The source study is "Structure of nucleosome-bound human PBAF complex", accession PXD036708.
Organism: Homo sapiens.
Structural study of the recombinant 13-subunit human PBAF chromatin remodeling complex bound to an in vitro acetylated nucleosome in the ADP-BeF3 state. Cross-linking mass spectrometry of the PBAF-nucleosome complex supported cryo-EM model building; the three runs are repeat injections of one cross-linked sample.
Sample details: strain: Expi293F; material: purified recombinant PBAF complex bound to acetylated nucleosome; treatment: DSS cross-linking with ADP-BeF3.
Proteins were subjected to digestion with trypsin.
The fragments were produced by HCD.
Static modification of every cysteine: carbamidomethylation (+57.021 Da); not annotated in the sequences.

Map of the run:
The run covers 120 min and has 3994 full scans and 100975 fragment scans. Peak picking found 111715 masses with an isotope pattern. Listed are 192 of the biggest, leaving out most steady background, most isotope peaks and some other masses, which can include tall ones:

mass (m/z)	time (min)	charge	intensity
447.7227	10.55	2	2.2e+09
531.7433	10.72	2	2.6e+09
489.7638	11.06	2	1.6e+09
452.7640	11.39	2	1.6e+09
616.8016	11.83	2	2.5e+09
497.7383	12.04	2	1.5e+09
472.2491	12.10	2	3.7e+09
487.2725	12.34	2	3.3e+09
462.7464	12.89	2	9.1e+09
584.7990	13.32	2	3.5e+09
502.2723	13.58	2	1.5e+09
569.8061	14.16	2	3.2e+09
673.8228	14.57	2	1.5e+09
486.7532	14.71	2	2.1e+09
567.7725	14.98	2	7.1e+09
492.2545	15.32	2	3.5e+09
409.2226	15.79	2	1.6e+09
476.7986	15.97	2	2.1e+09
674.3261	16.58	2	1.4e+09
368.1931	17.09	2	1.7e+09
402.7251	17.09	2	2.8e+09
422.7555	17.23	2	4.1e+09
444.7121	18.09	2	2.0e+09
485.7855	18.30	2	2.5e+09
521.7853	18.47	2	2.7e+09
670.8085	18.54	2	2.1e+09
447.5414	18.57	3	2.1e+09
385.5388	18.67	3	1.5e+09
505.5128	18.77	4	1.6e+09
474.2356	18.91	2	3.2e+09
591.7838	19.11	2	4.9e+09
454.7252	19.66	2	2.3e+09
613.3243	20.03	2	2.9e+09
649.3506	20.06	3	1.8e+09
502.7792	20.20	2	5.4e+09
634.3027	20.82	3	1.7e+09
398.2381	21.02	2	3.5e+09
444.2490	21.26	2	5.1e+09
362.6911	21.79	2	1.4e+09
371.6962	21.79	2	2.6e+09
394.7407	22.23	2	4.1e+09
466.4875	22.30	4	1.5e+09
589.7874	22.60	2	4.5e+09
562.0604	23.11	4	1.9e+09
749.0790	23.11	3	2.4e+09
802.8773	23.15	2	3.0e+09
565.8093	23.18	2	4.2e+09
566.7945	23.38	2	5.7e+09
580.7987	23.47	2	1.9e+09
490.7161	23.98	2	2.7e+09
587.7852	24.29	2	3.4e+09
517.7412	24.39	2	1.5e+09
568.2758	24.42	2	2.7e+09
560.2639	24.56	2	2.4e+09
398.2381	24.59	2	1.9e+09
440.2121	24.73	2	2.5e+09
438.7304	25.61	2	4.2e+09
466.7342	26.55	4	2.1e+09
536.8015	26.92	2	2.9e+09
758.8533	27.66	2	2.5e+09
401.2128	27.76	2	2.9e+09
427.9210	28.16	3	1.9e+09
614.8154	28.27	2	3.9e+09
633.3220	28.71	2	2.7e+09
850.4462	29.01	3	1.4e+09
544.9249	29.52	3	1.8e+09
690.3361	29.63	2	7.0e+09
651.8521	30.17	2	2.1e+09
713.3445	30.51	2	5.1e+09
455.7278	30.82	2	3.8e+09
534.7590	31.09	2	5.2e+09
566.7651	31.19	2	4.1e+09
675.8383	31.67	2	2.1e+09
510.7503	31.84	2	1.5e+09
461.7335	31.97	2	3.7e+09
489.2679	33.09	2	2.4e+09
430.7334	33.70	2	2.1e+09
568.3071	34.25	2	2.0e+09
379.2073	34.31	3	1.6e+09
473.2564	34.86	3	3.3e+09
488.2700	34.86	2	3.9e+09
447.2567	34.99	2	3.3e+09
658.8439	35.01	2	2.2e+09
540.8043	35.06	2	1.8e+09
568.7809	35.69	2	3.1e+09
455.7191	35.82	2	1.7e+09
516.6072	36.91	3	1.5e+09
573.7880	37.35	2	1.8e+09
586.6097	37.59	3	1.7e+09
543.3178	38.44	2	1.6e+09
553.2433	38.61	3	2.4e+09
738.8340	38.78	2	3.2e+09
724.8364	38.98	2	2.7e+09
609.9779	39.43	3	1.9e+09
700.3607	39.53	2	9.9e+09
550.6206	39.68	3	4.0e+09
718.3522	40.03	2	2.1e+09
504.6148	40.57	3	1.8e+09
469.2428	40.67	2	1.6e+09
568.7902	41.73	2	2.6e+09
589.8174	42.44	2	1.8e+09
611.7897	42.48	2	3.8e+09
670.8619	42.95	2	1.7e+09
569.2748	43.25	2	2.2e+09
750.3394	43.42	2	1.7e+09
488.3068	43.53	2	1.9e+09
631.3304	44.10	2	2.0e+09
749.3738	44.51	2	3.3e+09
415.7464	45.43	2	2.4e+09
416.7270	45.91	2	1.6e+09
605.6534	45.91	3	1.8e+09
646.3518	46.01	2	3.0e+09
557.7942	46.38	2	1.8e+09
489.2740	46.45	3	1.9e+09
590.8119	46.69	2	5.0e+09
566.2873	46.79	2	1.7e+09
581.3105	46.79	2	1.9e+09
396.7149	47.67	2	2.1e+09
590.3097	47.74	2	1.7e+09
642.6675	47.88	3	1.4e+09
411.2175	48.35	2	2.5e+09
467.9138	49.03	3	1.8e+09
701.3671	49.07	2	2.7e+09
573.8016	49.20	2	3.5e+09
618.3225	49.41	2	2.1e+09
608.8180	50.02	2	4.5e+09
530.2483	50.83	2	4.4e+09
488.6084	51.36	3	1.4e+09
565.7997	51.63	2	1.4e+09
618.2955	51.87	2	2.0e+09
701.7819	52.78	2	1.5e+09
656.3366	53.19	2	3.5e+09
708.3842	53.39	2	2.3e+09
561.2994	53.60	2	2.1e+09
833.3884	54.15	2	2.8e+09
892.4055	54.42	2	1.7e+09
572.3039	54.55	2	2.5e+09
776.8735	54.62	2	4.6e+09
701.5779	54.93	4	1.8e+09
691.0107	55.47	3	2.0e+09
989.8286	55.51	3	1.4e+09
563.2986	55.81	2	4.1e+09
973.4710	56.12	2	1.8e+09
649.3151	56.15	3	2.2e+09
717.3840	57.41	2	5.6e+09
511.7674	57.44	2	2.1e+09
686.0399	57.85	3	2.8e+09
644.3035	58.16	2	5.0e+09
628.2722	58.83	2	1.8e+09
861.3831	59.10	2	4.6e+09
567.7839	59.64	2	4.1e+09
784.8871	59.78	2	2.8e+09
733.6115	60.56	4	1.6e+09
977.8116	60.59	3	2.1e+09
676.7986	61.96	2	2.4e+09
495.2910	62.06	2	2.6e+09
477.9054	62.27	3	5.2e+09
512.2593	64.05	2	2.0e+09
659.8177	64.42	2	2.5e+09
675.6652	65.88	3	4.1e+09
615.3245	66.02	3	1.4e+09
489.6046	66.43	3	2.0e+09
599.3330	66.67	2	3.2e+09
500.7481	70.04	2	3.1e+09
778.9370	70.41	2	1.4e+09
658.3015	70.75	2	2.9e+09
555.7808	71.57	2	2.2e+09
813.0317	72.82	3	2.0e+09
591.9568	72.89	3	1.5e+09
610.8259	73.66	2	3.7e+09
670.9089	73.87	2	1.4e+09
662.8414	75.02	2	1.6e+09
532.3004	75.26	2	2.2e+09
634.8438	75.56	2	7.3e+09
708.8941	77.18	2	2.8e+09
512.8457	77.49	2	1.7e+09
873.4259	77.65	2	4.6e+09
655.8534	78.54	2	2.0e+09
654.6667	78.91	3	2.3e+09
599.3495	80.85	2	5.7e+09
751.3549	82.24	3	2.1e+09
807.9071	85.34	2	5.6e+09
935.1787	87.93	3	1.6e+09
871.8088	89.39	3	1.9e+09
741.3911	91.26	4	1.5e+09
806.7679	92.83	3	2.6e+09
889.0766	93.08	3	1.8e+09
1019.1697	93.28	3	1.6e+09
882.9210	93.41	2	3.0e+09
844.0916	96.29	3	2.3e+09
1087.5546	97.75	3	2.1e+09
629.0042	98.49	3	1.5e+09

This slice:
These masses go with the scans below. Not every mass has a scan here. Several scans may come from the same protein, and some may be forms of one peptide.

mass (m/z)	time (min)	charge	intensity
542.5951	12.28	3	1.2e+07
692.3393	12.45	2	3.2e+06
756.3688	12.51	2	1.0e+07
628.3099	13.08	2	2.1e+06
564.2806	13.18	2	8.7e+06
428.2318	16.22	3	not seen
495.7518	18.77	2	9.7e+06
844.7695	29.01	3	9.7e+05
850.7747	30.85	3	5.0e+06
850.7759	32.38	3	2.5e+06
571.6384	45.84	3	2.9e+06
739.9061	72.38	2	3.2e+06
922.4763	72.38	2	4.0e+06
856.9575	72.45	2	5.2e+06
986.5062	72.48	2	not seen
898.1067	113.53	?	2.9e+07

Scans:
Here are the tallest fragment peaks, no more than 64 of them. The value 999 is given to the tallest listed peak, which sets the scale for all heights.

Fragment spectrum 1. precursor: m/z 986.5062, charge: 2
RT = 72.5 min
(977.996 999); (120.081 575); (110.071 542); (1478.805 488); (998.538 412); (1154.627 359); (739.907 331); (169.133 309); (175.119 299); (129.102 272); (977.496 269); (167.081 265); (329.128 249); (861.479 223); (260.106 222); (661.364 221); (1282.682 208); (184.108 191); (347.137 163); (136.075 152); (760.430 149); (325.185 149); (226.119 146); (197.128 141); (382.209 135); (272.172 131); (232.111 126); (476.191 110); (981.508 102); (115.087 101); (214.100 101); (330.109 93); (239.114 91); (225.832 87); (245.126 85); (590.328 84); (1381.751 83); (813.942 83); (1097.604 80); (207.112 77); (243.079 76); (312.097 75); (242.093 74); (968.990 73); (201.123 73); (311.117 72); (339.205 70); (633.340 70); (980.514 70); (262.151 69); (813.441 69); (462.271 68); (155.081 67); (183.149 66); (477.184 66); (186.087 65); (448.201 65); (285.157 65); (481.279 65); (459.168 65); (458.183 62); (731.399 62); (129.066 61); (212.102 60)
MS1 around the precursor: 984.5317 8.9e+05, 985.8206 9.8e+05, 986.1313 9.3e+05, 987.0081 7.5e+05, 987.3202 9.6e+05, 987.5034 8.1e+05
Peak assignments:
m/z 175.119: y_1
m/z 262.151: y_2
m/z 462.271: y_4
m/z 590.328: y_5
m/z 661.364: y_6
m/z 760.430: y_7
m/z 861.479: y_8
m/z 998.538: y_9
m/z 1097.604: y_10
m/z 1154.627: y_11
m/z 1282.682: y_12
m/z 1381.751: y_13
m/z 1478.805: y_14
m/z 739.907: y_14++
m/z 813.441: y_15++
m/z 260.106: b_2
m/z 347.137: b_3
m/z 245.126: y_2-NH3
m/z 981.508: y_9-NH3
m/z 731.399: y_14-NH3++
m/z 242.093: b_2-H2O
m/z 243.079: b_2-NH3
m/z 329.128: b_3-H2O
m/z 330.109: b_3-NH3
m/z 476.191: b_4-H2O
m/z 477.184: b_4-NH3
m/z 232.111: a_2
m/z 977.496: precursor-H2O++
m/z 977.996: precursor-NH3++
m/z 169.133: PV-CO internal
m/z 186.087: QG internal
m/z 197.128: PV internal
m/z 201.123: TV internal
m/z 239.114: HT internal
m/z 285.157: VQG internal
m/z 325.185: PVQ internal
m/z 382.209: PVQG internal
m/z 481.279: PVQGV internal
m/z 110.071: immonium H
m/z 120.081: immonium F
m/z 813.942: y_15++ M+1
Likeliest peptide: QMSFPVQGVHTVAQTVSR (0.99)
Source protein: AT-rich interactive domain-containing protein 2 (ARID2, Q68CP9)

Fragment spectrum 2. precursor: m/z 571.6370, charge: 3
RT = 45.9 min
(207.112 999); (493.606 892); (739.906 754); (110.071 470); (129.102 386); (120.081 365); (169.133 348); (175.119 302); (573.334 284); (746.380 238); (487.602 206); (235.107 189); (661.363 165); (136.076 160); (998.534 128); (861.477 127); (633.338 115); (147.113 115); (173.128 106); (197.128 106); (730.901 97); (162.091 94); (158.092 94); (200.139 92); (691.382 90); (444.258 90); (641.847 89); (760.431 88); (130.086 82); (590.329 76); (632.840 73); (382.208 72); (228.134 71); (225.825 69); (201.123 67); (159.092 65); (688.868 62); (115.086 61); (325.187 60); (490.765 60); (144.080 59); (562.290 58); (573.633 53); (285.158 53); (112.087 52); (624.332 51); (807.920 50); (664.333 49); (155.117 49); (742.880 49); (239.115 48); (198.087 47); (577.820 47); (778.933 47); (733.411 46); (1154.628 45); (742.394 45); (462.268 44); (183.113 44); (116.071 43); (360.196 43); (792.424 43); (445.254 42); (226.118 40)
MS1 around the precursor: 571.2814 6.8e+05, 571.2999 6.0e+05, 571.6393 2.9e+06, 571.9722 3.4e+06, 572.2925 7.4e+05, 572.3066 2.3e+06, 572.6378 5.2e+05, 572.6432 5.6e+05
Against scan 1, this peptide measures about 259.11 Da lighter. The peaks in common include scan 1's y_4, y_5, y_6, y_7, y_8, y_9, y_11 and y_14++.
Peak assignments:
m/z 175.119: y_1
m/z 462.268: y_4
m/z 590.329: y_5
m/z 661.363: y_6
m/z 760.431: y_7
m/z 861.477: y_8
m/z 998.534: y_9
m/z 1154.628: y_11
m/z 577.820: y_11++
m/z 641.847: y_12++
m/z 691.382: y_13++
m/z 739.906: y_14++
m/z 493.606: y_14+++
m/z 235.107: b_2
m/z 158.092: y_1-NH3
m/z 444.258: y_4-H2O
m/z 490.765: y_9-H2O++
m/z 632.840: y_12-H2O++
m/z 633.338: y_12-NH3++
m/z 730.901: y_14-H2O++
m/z 207.112: a_2
m/z 169.133: PV-CO internal
m/z 173.128: TV-CO internal
m/z 183.113: TV-H2O internal
m/z 197.128: PV internal
m/z 200.139: VQ-CO internal
m/z 201.123: TV internal
m/z 228.134: VQ internal
m/z 239.115: HT internal
m/z 285.158: VQG internal
m/z 325.187: PVQ internal
m/z 382.208: PVQG internal
m/z 110.071: immonium H
m/z 112.087: immonium R-NH3
m/z 120.081: immonium F
Likeliest peptide: SFPVQGVHTVAQTVSR (0.99)
Source protein: AT-rich interactive domain-containing protein 2 (ARID2, Q68CP9)

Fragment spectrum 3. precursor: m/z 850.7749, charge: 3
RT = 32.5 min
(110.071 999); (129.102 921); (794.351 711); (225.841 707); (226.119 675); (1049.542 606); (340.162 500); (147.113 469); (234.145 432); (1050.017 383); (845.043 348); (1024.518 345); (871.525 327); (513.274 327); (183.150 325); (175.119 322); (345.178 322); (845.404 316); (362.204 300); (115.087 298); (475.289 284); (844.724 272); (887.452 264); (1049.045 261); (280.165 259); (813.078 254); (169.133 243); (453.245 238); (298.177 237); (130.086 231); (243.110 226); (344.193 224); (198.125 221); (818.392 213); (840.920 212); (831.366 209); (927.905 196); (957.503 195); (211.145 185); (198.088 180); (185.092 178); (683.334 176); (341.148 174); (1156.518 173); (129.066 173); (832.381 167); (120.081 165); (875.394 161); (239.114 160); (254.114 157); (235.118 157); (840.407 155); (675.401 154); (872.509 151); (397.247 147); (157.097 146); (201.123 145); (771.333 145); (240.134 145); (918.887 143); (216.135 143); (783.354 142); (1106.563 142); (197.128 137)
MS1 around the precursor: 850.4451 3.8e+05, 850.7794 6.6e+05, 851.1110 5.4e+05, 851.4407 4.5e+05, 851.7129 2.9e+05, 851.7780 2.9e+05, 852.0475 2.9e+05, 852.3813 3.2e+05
Peak assignments:
m/z 147.113: y_1
m/z 234.145: y_2
m/z 362.204: y_3
m/z 475.289: y_4
m/z 675.401: y_6
m/z 871.525: y_8
m/z 957.503: y_17++
m/z 1049.542: y_19++
m/z 1106.563: y_20++
m/z 813.078: y_22+++
m/z 211.145: b_2
m/z 453.245: b_4
m/z 683.334: b_12++
m/z 840.407: b_15++
m/z 129.102: y_1-H2O
m/z 130.086: y_1-NH3
m/z 216.135: y_2-H2O
m/z 344.193: y_3-H2O
m/z 345.178: y_3-NH3
m/z 183.150: a_2
m/z 280.165: PVT-H2O internal
m/z 298.177: PVT internal
m/z 340.162: PQN internal
m/z 397.247: PVTV internal
m/z 110.071: immonium H
Likeliest peptide: IPQNPSPHTHQQQN[Deamidated]APVTVIQSK (0.70); else IPQNPSPHTHQQQ[Deamidated]NAPVTVIQSK (0.20)
Source protein: AT-rich interactive domain-containing protein 2 (ARID2, Q68CP9)

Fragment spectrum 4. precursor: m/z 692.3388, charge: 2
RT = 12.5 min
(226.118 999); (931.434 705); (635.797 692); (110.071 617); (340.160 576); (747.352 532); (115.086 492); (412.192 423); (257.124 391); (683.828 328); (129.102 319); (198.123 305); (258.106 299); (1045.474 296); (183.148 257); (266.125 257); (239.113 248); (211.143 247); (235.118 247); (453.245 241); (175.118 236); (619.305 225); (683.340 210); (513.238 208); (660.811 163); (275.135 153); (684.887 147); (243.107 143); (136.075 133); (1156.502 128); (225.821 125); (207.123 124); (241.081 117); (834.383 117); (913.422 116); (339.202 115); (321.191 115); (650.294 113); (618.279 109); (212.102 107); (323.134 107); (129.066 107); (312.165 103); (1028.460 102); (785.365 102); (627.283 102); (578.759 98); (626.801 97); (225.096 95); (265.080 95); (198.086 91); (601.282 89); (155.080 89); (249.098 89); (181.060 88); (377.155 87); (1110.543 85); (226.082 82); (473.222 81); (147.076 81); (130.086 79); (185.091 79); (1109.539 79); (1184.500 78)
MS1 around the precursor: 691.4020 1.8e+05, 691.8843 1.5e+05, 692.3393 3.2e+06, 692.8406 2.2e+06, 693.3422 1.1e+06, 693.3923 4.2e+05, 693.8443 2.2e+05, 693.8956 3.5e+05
Peak assignments:
m/z 147.076: y_1
m/z 275.135: y_2
m/z 412.192: y_3
m/z 513.238: y_4
m/z 650.294: y_5
m/z 747.352: y_6
m/z 834.383: y_7
m/z 931.434: y_8
m/z 1045.474: y_9
m/z 635.797: y_11++
m/z 211.143: b_2
m/z 339.202: b_3
m/z 453.245: b_4
m/z 1109.539: b_10
m/z 619.305: b_11++
m/z 129.066: y_1-H2O
m/z 257.124: y_2-H2O
m/z 258.106: y_2-NH3
m/z 913.422: y_8-H2O
m/z 1028.460: y_9-NH3
m/z 1156.502: y_10-NH3
m/z 578.759: y_10-NH3++
m/z 627.283: y_11-NH3++
m/z 321.191: b_3-H2O
m/z 183.148: a_2
m/z 683.340: precursor-H2O++
m/z 683.828: precursor-NH3++
m/z 185.091: PS internal
m/z 198.123: PQ-CO internal
m/z 207.123: PH-CO internal
m/z 212.102: NP internal
m/z 226.118: PQ internal
m/z 235.118: PH internal
m/z 239.113: HT internal
m/z 243.107: QN internal
m/z 266.125: HQ internal
m/z 340.160: PQN internal
m/z 473.222: PHTH internal
m/z 601.282: PHTHQ internal
m/z 110.071: immonium H
m/z 1110.543: b_10 M+1
Likeliest peptide: IPQNPSPHTHQQ (0.99)
Source protein: AT-rich interactive domain-containing protein 2 (ARID2, Q68CP9)

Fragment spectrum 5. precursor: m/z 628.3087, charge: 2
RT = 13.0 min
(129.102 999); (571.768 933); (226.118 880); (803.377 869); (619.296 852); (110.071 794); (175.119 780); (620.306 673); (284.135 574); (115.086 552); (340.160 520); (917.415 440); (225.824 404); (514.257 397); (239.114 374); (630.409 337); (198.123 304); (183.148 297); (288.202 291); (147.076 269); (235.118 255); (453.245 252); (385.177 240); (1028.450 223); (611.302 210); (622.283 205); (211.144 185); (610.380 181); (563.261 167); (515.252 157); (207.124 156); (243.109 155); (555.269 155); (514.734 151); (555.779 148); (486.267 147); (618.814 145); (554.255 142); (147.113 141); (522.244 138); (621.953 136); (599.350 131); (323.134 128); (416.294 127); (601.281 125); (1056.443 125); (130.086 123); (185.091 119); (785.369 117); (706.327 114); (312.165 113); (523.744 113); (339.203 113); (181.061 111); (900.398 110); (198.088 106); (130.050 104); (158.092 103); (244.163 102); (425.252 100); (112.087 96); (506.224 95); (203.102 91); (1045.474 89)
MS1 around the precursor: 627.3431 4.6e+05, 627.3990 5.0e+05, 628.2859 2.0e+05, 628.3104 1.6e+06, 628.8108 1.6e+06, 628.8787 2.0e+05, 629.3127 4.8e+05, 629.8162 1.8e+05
Compared with scan 4, the neutral mass is about 128.06 Da lighter. Recurring here: scan 4's b_2, b_3, b_4 and y_1. Shifted by that mass, divided by the ion's charge: that scan's b_11++ to 555.269 (b_10++ here), y_3 to 284.135 (y_2 here), y_4 to 385.177 (y_3 here), y_5 to 522.244 (y_4 here), y_6 to 619.296 (y_5 here).
Peak assignments:
m/z 147.076: y_1
m/z 284.135: y_2
m/z 385.177: y_3
m/z 522.244: y_4
m/z 619.296: y_5
m/z 706.327: y_6
m/z 803.377: y_7
m/z 917.415: y_8
m/z 1045.474: y_9
m/z 571.768: y_10++
m/z 211.144: b_2
m/z 339.203: b_3
m/z 453.245: b_4
m/z 555.269: b_10++
m/z 130.050: y_1-NH3
m/z 601.281: y_5-H2O
m/z 785.369: y_7-H2O
m/z 900.398: y_8-NH3
m/z 1028.450: y_9-NH3
m/z 514.734: y_9-NH3++
m/z 563.261: y_10-NH3++
m/z 620.306: b_6-NH3
m/z 183.148: a_2
m/z 425.252: a_4
m/z 185.091: PS internal
m/z 198.123: PQ-CO internal
m/z 207.124: PH-CO internal
m/z 226.118: PQ internal
m/z 235.118: PH internal
m/z 239.114: HT internal
m/z 243.109: QN internal
m/z 340.160: PQN internal
m/z 110.071: immonium H
Likeliest peptide: IPQNPSPHTHQ (0.99)
Source protein: AT-rich interactive domain-containing protein 2 (ARID2, Q68CP9)

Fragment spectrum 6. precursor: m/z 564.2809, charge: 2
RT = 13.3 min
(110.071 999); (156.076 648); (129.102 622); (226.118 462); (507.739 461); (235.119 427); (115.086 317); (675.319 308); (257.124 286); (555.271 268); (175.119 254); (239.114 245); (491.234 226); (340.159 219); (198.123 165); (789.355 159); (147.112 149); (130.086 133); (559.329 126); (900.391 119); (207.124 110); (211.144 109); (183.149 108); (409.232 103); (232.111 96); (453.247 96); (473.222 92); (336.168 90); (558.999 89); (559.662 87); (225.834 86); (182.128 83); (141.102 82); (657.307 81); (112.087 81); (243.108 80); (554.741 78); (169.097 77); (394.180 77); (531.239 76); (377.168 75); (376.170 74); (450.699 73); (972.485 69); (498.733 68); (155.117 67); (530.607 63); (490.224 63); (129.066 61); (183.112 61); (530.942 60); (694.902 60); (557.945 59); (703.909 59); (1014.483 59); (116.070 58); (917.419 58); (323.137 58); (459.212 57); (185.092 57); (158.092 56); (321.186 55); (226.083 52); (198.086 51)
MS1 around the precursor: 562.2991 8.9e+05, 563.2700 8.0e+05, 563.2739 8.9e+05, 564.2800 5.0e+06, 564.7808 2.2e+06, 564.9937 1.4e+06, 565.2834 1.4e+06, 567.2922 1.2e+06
Relative to scan 5, this peptide measures about 128.06 Da lighter. Recurring here: that scan's b_2 and b_4. Shifted by that mass: scan 5's y_2 to 156.076 (y_1 here), y_3 to 257.124 (y_2 here), y_4 to 394.180 (y_3 here), y_5 to 491.234 (y_4 here), y_7 to 675.319 (y_6 here).
Peak assignments:
m/z 156.076: y_1
m/z 257.124: y_2
m/z 394.180: y_3
m/z 491.234: y_4
m/z 675.319: y_6
m/z 789.355: y_7
m/z 917.419: y_8
m/z 459.212: y_8++
m/z 507.739: y_9++
m/z 211.144: b_2
m/z 453.247: b_4
m/z 972.485: b_9
m/z 239.114: y_2-H2O
m/z 376.170: y_3-H2O
m/z 473.222: y_4-H2O
m/z 657.307: y_6-H2O
m/z 900.391: y_8-NH3
m/z 450.699: y_8-NH3++
m/z 498.733: y_9-H2O++
m/z 183.149: a_2
m/z 555.271: precursor-H2O++
m/z 185.092: PS internal
m/z 198.123: PQ-CO internal
m/z 207.124: PH-CO internal
m/z 226.118: PQ internal
m/z 235.119: PH internal
m/z 243.108: QN internal
m/z 336.168: PHT internal
m/z 340.159: PQN internal
m/z 110.071: immonium H
Likeliest peptide: IPQNPSPHTH (0.99)
Source protein: AT-rich interactive domain-containing protein 2 (ARID2, Q68CP9)

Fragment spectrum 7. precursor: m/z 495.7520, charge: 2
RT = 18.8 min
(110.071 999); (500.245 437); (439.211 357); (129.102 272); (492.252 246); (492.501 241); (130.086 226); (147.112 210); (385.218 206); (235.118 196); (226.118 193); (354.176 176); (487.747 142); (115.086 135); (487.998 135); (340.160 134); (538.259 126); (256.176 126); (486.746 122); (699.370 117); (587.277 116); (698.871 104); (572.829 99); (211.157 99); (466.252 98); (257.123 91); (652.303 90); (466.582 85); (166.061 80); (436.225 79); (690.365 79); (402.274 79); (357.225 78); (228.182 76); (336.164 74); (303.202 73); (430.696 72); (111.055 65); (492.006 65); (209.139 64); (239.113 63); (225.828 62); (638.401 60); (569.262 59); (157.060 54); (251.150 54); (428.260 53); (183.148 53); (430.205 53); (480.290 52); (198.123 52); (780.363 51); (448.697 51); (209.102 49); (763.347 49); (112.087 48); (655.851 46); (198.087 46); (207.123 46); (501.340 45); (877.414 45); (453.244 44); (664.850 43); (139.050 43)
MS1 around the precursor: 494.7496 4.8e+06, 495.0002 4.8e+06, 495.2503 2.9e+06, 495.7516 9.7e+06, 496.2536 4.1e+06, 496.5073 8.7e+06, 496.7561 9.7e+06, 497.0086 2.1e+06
Against scan 6, this peptide measures about 137.06 Da lighter. Recurring here: that scan's b_4. Shifted by that mass: that scan's y_3 to 257.123 (y_2 here), y_4 to 354.176 (y_3 here), y_6 to 538.259 (y_5 here), y_7 to 652.303 (y_6 here), y_8 to 780.363 (y_7 here).
Peak assignments:
m/z 257.123: y_2
m/z 354.176: y_3
m/z 538.259: y_5
m/z 652.303: y_6
m/z 780.363: y_7
m/z 877.414: y_8
m/z 439.211: y_8++
m/z 453.244: b_4
m/z 436.225: b_8++
m/z 239.113: y_2-H2O
m/z 336.164: y_3-H2O
m/z 430.205: y_8-H2O++
m/z 430.696: y_8-NH3++
m/z 183.148: a_2
m/z 486.746: precursor-H2O++
m/z 340.160: PQN internal
m/z 110.071: immonium H
Likeliest peptide: IPQNPSPHT (0.99)
Source protein: AT-rich interactive domain-containing protein 2 (ARID2, Q68CP9)

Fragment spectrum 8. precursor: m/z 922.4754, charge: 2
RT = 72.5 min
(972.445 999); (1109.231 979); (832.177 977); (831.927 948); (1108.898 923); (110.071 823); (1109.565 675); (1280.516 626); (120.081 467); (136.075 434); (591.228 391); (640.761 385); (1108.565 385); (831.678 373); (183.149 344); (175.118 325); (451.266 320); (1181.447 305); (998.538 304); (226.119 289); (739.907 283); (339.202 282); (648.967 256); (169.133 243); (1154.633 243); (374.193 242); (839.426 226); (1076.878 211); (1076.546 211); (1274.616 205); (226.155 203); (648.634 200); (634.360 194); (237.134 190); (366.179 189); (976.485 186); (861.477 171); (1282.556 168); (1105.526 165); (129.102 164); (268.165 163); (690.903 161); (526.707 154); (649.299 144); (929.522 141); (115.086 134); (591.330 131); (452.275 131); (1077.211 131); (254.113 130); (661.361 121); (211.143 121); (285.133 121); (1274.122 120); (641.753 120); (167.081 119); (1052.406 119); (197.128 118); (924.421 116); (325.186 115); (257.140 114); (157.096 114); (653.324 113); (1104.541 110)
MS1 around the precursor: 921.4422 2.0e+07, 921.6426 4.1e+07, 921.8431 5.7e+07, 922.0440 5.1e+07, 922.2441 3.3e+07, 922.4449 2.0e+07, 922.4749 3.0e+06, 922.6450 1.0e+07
Against scan 1, the neutral mass is about 128.06 Da lighter. Shared peaks include that scan's y_1, y_6, y_8, y_9, y_11 and y_14++.
Peak assignments:
m/z 175.118: y_1
m/z 661.361: y_6
m/z 861.477: y_8
m/z 998.538: y_9
m/z 1154.633: y_11
m/z 739.907: y_14++
m/z 110.071: immonium H
m/z 120.081: immonium F
Likeliest peptide: MSFPVQGVHTVAQTVSR (0.75)
Source protein: AT-rich interactive domain-containing protein 2 (ARID2, Q68CP9), if the peptide is right

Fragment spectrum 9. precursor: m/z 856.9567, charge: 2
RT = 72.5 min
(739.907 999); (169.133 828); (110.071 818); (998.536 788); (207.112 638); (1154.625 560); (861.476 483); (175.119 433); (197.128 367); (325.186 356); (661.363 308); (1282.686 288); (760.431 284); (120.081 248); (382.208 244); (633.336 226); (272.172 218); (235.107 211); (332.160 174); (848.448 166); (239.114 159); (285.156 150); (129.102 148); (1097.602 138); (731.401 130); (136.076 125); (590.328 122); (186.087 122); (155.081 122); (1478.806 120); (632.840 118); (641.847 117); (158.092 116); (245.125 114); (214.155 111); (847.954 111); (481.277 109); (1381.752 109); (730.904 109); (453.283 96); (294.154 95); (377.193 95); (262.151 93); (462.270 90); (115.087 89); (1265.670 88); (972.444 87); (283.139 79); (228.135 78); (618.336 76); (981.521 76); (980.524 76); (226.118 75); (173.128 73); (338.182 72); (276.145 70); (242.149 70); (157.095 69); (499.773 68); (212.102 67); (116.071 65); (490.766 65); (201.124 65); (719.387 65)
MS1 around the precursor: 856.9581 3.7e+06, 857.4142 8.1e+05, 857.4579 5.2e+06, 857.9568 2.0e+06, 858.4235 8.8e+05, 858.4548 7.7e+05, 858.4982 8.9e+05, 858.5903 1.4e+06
The same neutral mass as scan 2, in a different charge state, but 27 min later. Shared peaks include scan 2's y_5, y_6, y_7, y_8, y_9, y_11, y_12++ and y_14++.
Peak assignments:
m/z 175.119: y_1
m/z 262.151: y_2
m/z 462.270: y_4
m/z 590.328: y_5
m/z 661.363: y_6
m/z 760.431: y_7
m/z 861.476: y_8
m/z 998.536: y_9
m/z 499.773: y_9++
m/z 1097.602: y_10
m/z 1154.625: y_11
m/z 1282.686: y_12
m/z 641.847: y_12++
m/z 1381.752: y_13
m/z 1478.806: y_14
m/z 739.907: y_14++
m/z 235.107: b_2
m/z 332.160: b_3
m/z 158.092: y_1-NH3
m/z 245.125: y_2-NH3
m/z 980.524: y_9-H2O
m/z 490.766: y_9-H2O++
m/z 1265.670: y_12-NH3
m/z 632.840: y_12-H2O++
m/z 633.336: y_12-NH3++
m/z 730.904: y_14-H2O++
m/z 207.112: a_2
m/z 847.954: precursor-H2O++
m/z 848.448: precursor-NH3++
m/z 129.102: GV-CO internal
m/z 157.095: GV internal
m/z 169.133: PV-CO internal
m/z 173.128: TV-CO internal
m/z 186.087: QG internal
m/z 197.128: PV internal
m/z 201.124: TV internal
m/z 228.135: VQ internal
m/z 239.114: HT internal
m/z 285.156: VQG internal
m/z 294.154: GVH internal
m/z 325.186: PVQ internal
m/z 338.182: VHT internal
m/z 382.208: PVQG internal
m/z 481.277: PVQGV internal
m/z 618.336: PVQGVH internal
m/z 110.071: immonium H
m/z 120.081: immonium F
m/z 731.401: y_14-H2O++ M+1
m/z 981.521: y_9-H2O M+1
Likeliest peptide: SFPVQGVHTVAQTVSR (0.99)
Source protein: AT-rich interactive domain-containing protein 2 (ARID2, Q68CP9)

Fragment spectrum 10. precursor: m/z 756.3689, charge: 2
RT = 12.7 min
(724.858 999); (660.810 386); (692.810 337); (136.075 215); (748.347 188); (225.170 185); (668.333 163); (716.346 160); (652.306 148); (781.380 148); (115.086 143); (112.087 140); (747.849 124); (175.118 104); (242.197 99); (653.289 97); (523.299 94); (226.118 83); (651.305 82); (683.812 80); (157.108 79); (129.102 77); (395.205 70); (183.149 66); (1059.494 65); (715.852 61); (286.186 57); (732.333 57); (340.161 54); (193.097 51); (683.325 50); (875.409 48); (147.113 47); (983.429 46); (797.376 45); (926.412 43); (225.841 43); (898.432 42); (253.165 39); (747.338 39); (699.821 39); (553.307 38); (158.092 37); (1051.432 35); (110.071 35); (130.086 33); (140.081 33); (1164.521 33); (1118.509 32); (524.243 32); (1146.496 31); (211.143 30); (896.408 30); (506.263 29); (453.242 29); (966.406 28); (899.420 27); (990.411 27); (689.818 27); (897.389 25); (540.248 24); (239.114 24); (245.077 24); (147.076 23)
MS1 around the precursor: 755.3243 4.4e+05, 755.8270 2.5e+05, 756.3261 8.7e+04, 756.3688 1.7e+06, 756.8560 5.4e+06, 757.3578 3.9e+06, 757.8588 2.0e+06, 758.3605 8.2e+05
Peak assignments:
m/z 147.076: y_1
m/z 540.248: y_4
m/z 875.409: y_7
m/z 1059.494: y_9
m/z 651.305: y_11++
m/z 699.821: y_12++
m/z 211.143: b_2
m/z 453.242: b_4
m/z 683.325: b_12++
m/z 183.149: a_2
m/z 747.849: precursor-NH3++
m/z 110.071: immonium H
m/z 748.347: precursor-NH3++ M+1
Likeliest peptide: IPQNPSPHTHQQQ (0.50)
Source protein: AT-rich interactive domain-containing protein 2 (ARID2, Q68CP9), if the peptide is right

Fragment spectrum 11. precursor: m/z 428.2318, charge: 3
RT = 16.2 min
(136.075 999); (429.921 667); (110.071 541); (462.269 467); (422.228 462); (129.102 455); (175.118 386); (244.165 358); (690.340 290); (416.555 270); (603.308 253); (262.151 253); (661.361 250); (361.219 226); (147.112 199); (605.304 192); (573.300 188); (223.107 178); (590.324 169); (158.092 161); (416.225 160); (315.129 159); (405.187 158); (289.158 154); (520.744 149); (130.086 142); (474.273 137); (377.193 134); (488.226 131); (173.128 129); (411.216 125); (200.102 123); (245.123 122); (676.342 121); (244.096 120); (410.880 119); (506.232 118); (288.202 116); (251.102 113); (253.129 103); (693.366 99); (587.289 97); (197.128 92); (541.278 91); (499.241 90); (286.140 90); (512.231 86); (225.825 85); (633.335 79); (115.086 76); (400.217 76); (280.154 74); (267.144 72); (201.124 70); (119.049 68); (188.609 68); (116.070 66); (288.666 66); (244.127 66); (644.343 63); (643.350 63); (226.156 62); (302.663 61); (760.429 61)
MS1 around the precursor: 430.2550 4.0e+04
Against scan 2, the neutral mass is about 430.22 Da lighter. Recurring here: that scan's y_1, y_4, y_5, y_6 and y_7.
Peak assignments:
m/z 175.118: y_1
m/z 262.151: y_2
m/z 361.219: y_3
m/z 462.269: y_4
m/z 590.324: y_5
m/z 661.361: y_6
m/z 760.429: y_7
m/z 693.366: b_7
m/z 411.216: b_8++
m/z 245.123: y_2-NH3
m/z 573.300: y_5-NH3
m/z 643.350: y_6-H2O
m/z 267.144: b_3-H2O
m/z 405.187: b_4-NH3
m/z 506.232: b_5-NH3
m/z 253.129: b_5-H2O++
m/z 605.304: b_6-NH3
m/z 302.663: b_6-H2O++
m/z 676.342: b_7-NH3
m/z 158.092: a_2
m/z 422.228: precursor-H2O+++
m/z 400.217: TVAQ internal
m/z 110.071: immonium H
Likeliest peptide: QGVHTVAQTVSR (0.99)
Source protein: AT-rich interactive domain-containing protein 2 (ARID2, Q68CP9)

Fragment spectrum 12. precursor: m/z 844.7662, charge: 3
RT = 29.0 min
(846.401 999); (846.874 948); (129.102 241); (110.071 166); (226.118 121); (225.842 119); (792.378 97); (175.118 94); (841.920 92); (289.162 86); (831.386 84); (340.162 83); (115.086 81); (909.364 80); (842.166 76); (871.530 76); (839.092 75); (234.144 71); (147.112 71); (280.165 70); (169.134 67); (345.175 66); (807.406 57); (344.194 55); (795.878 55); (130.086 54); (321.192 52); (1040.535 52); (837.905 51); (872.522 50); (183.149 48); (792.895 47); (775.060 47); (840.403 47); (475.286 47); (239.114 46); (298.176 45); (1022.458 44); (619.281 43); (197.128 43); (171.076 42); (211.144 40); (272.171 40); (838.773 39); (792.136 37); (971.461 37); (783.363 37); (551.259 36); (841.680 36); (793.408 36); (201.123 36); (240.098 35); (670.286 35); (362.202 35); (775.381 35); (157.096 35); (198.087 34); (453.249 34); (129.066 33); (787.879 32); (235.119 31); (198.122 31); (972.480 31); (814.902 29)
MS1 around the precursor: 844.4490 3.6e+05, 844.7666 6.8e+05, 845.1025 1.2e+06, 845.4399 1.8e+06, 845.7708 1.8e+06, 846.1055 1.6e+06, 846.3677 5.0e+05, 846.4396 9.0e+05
Peak assignments:
m/z 147.112: y_1
m/z 234.144: y_2
m/z 362.202: y_3
m/z 475.286: y_4
m/z 871.530: y_8
m/z 1040.535: y_19++
m/z 211.144: b_2
m/z 453.249: b_4
m/z 972.480: b_9
m/z 795.878: b_14++
m/z 831.386: b_15++
m/z 129.102: y_1-H2O
m/z 130.086: y_1-NH3
m/z 344.194: y_3-H2O
m/z 345.175: y_3-NH3
m/z 321.192: b_3-H2O
m/z 971.461: b_18-NH3++
m/z 183.149: a_2
m/z 838.773: precursor-H2O+++
m/z 839.092: precursor-NH3+++
m/z 280.165: PVT-H2O internal
m/z 298.176: PVT internal
m/z 340.162: PQN internal
m/z 110.071: immonium H
Likeliest peptide: IPQNPSPHTHQQQN[Ammonia-loss]APVTVIQSK (0.15); else IPQNPSPHTHQ[Ammonia-loss]QQNAPVTVIQSK (0.05); else IPQNPSPHTHQQ[Ammonia-loss]QNAPVTVIQSK (0.05); else IPQNPSPHTHQQQ[Ammonia-loss]NAPVTVIQSK (0.05)
Source protein: AT-rich interactive domain-containing protein 2 (ARID2, Q68CP9), if the peptide is right

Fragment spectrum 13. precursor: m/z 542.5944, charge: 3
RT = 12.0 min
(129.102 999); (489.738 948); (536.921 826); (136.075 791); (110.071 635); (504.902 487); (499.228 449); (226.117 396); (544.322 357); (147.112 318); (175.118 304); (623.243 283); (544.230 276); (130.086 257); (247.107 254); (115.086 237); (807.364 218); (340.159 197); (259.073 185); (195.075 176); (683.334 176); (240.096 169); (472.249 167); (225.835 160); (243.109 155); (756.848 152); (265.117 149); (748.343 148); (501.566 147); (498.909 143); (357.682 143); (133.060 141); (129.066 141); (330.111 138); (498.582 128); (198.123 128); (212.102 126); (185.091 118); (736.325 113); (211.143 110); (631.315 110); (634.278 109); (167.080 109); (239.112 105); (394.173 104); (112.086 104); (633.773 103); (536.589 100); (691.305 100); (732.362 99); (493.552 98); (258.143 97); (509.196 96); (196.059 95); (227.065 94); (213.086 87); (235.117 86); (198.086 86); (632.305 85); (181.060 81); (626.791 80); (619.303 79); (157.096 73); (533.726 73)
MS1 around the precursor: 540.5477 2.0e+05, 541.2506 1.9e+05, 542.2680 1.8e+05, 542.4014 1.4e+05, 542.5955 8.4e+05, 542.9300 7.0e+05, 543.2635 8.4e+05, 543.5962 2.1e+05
Relative to scan 4, the neutral mass is about 242.10 Da heavier. Recurring here: scan 4's b_2 and b_11++. Moved by the same mass, divided by the ion's charge: scan 4's y_11++ to 756.848 (y_13++ here).
Peak assignments:
m/z 133.060: y_1
m/z 756.848: y_13++
m/z 504.902: y_13+++
m/z 211.143: b_2
m/z 619.303: b_11++
m/z 683.334: b_12++
m/z 243.109: y_2-H2O
m/z 499.228: y_4-H2O
m/z 536.589: precursor-H2O+++
m/z 536.921: precursor-NH3+++
m/z 110.071: immonium H
Likeliest peptide: IPQNPSPHTHQQQN (0.50)
Source protein: AT-rich interactive domain-containing protein 2 (ARID2, Q68CP9), if the peptide is right

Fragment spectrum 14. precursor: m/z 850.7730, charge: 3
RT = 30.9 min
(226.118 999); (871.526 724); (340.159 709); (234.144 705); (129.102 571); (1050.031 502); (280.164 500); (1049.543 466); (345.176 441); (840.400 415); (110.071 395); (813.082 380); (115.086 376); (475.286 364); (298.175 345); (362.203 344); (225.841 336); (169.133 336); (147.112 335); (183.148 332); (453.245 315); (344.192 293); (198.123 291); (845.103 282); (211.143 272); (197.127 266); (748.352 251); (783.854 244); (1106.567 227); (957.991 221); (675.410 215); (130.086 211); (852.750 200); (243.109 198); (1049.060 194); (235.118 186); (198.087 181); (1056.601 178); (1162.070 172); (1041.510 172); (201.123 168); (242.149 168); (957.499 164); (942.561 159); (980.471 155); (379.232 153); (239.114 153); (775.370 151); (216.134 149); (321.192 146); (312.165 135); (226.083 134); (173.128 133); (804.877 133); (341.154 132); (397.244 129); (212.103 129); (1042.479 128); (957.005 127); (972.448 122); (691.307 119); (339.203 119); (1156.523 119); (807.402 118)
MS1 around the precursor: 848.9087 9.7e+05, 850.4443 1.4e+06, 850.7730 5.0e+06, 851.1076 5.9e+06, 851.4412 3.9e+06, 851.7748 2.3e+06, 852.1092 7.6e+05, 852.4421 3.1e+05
Peak assignments:
m/z 147.112: y_1
m/z 234.144: y_2
m/z 362.203: y_3
m/z 475.286: y_4
m/z 675.410: y_6
m/z 871.526: y_8
m/z 942.561: y_9
m/z 1056.601: y_10
m/z 957.499: y_17++
m/z 1049.543: y_19++
m/z 1106.567: y_20++
m/z 813.082: y_22+++
m/z 211.143: b_2
m/z 339.203: b_3
m/z 453.245: b_4
m/z 804.877: b_14++
m/z 840.400: b_15++
m/z 129.102: y_1-H2O
m/z 130.086: y_1-NH3
m/z 216.134: y_2-H2O
m/z 344.192: y_3-H2O
m/z 345.176: y_3-NH3
m/z 1162.070: y_21-NH3++
m/z 321.192: b_3-H2O
m/z 980.471: b_18-NH3++
m/z 183.148: a_2
m/z 845.103: precursor-NH3+++
m/z 169.133: PV-CO internal
m/z 173.128: VT-CO internal
m/z 197.127: PV internal
m/z 198.123: PQ-CO internal
m/z 201.123: VT internal
m/z 212.103: NP internal
m/z 226.118: PQ internal
m/z 235.118: PH internal
m/z 239.114: HT internal
m/z 242.149: IQ internal
m/z 243.109: QN internal
m/z 280.164: PVT-H2O internal
m/z 298.175: PVT internal
m/z 340.159: PQN internal
m/z 397.244: PVTV internal
m/z 110.071: immonium H
Likeliest peptide: IPQNPSPHTHQ[Deamidated]QQNAPVTVIQSK (0.35); else IPQNPSPHTHQQ[Deamidated]QNAPVTVIQSK (0.35); else IPQNPSPHTHQQQ[Deamidated]NAPVTVIQSK (0.20)
Source protein: AT-rich interactive domain-containing protein 2 (ARID2, Q68CP9)

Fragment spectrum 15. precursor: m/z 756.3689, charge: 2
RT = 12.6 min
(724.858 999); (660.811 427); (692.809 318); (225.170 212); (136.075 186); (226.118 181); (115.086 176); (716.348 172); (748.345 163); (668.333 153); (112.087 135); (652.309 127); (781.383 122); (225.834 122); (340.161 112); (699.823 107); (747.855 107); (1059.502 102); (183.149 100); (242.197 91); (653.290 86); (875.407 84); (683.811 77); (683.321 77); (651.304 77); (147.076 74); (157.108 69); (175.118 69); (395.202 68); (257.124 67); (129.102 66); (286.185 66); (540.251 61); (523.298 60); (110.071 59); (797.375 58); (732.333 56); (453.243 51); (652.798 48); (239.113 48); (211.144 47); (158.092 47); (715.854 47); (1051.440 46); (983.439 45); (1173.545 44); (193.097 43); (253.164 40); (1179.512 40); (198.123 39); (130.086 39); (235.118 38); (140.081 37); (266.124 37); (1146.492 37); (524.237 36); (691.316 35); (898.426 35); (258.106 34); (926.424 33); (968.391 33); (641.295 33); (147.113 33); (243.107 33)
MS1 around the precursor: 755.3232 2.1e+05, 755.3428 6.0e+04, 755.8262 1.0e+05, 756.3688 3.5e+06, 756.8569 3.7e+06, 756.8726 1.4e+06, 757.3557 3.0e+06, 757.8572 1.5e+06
Relative to scan 4, the neutral mass is about 128.06 Da heavier. The peaks in common include that scan's b_2, b_4 and y_1. Shifted by that mass: scan 4's y_3 to 540.251 (y_4 here), y_4 to 641.295 (y_5 here), y_6 to 875.407 (y_7 here), y_8 to 1059.502 (y_9 here), y_9 to 1173.545 (y_10 here).
Peak assignments:
m/z 147.076: y_1
m/z 540.251: y_4
m/z 641.295: y_5
m/z 875.407: y_7
m/z 1059.502: y_9
m/z 1173.545: y_10
m/z 651.304: y_11++
m/z 699.823: y_12++
m/z 211.144: b_2
m/z 453.243: b_4
m/z 257.124: y_2-H2O
m/z 258.106: y_2-NH3
m/z 691.316: y_12-NH3++
m/z 183.149: a_2
m/z 747.855: precursor-NH3++
m/z 110.071: immonium H
Likeliest peptide: IPQNPSPHTHQQQ (0.95)
Source protein: AT-rich interactive domain-containing protein 2 (ARID2, Q68CP9)

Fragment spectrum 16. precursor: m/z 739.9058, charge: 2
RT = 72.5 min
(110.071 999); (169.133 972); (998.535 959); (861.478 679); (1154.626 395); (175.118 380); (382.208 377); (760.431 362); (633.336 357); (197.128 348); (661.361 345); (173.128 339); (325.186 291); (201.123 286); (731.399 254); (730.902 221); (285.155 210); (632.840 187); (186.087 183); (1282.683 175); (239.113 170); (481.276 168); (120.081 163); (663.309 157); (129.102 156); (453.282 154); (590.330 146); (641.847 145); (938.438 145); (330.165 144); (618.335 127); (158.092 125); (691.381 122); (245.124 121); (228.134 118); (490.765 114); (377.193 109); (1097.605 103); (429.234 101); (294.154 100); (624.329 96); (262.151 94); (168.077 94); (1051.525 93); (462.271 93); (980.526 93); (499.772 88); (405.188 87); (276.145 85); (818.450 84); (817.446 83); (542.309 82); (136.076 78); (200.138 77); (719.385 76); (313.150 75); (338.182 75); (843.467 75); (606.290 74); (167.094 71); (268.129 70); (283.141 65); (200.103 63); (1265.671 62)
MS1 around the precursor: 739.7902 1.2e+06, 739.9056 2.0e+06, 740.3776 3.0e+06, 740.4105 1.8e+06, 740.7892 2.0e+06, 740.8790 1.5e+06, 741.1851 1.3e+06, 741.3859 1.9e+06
Compared with scan 11, the neutral mass is about 196.12 Da heavier. Recurring here: that scan's y_1, y_2, y_4, y_5, y_6 and y_7.
Peak assignments:
m/z 175.118: y_1
m/z 262.151: y_2
m/z 462.271: y_4
m/z 590.330: y_5
m/z 661.361: y_6
m/z 760.431: y_7
m/z 861.478: y_8
m/z 998.535: y_9
m/z 499.772: y_9++
m/z 1097.605: y_10
m/z 1154.626: y_11
m/z 1282.683: y_12
m/z 641.847: y_12++
m/z 691.381: y_13++
m/z 197.128: b_2
m/z 325.186: b_3
m/z 382.208: b_4
m/z 481.276: b_5
m/z 618.335: b_6
m/z 719.385: b_7
m/z 818.450: b_8
m/z 158.092: y_1-NH3
m/z 245.124: y_2-NH3
m/z 843.467: y_8-H2O
m/z 980.526: y_9-H2O
m/z 490.765: y_9-H2O++
m/z 632.840: y_12-H2O++
m/z 633.336: y_12-NH3++
m/z 169.133: a_2
m/z 453.282: a_5
m/z 730.902: precursor-H2O++
m/z 731.399: precursor-NH3++
m/z 173.128: TV-CO internal
m/z 186.087: QG internal
m/z 200.103: AQ internal
m/z 200.138: VQ-CO internal
m/z 201.123: TV internal
m/z 228.134: VQ internal
m/z 239.113: HT internal
m/z 285.155: VQG internal
m/z 294.154: GVH internal
m/z 338.182: VHT internal
m/z 110.071: immonium H
Likeliest peptide: PVQGVHTVAQTVSR (0.99)
Source protein: AT-rich interactive domain-containing protein 2 (ARID2, Q68CP9)

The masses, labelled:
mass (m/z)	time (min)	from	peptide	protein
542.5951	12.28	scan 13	IPQNPSPHTHQQQN (uncertain)	ARID2, if the peptide is right
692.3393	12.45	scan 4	IPQNPSPHTHQQ	ARID2
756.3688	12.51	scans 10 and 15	IPQNPSPHTHQQQ	ARID2
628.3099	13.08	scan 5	IPQNPSPHTHQ	ARID2
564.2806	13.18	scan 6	IPQNPSPHTH	ARID2
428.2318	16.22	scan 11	QGVHTVAQTVSR	ARID2
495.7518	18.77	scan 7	IPQNPSPHT	ARID2
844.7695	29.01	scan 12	IPQNPSPHTHQQQN[Ammonia-loss]APVTVIQSK (only a guess)	ARID2, if the peptide is right
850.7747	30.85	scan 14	IPQNPSPHTHQ[Deamidated]QQNAPVTVIQSK (site uncertain)	ARID2
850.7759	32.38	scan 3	IPQNPSPHTHQQQN[Deamidated]APVTVIQSK (site uncertain)	ARID2
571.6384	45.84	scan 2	SFPVQGVHTVAQTVSR	ARID2
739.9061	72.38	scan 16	PVQGVHTVAQTVSR	ARID2
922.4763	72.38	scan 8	MSFPVQGVHTVAQTVSR (uncertain)	ARID2, if the peptide is right
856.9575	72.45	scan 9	SFPVQGVHTVAQTVSR	ARID2
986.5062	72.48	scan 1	QMSFPVQGVHTVAQTVSR	ARID2
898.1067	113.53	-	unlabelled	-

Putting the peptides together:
- Scans 1, 2, 3, 4, 5, 6, 7, 9, 11, 14, 15 and 16: 10 peptides of AT-rich interactive domain-containing protein 2 (ARID2, Q68CP9). These scans cover residues 666-706 of its 1835 residues. Scans 8, 10, 12 and 13 may belong here too.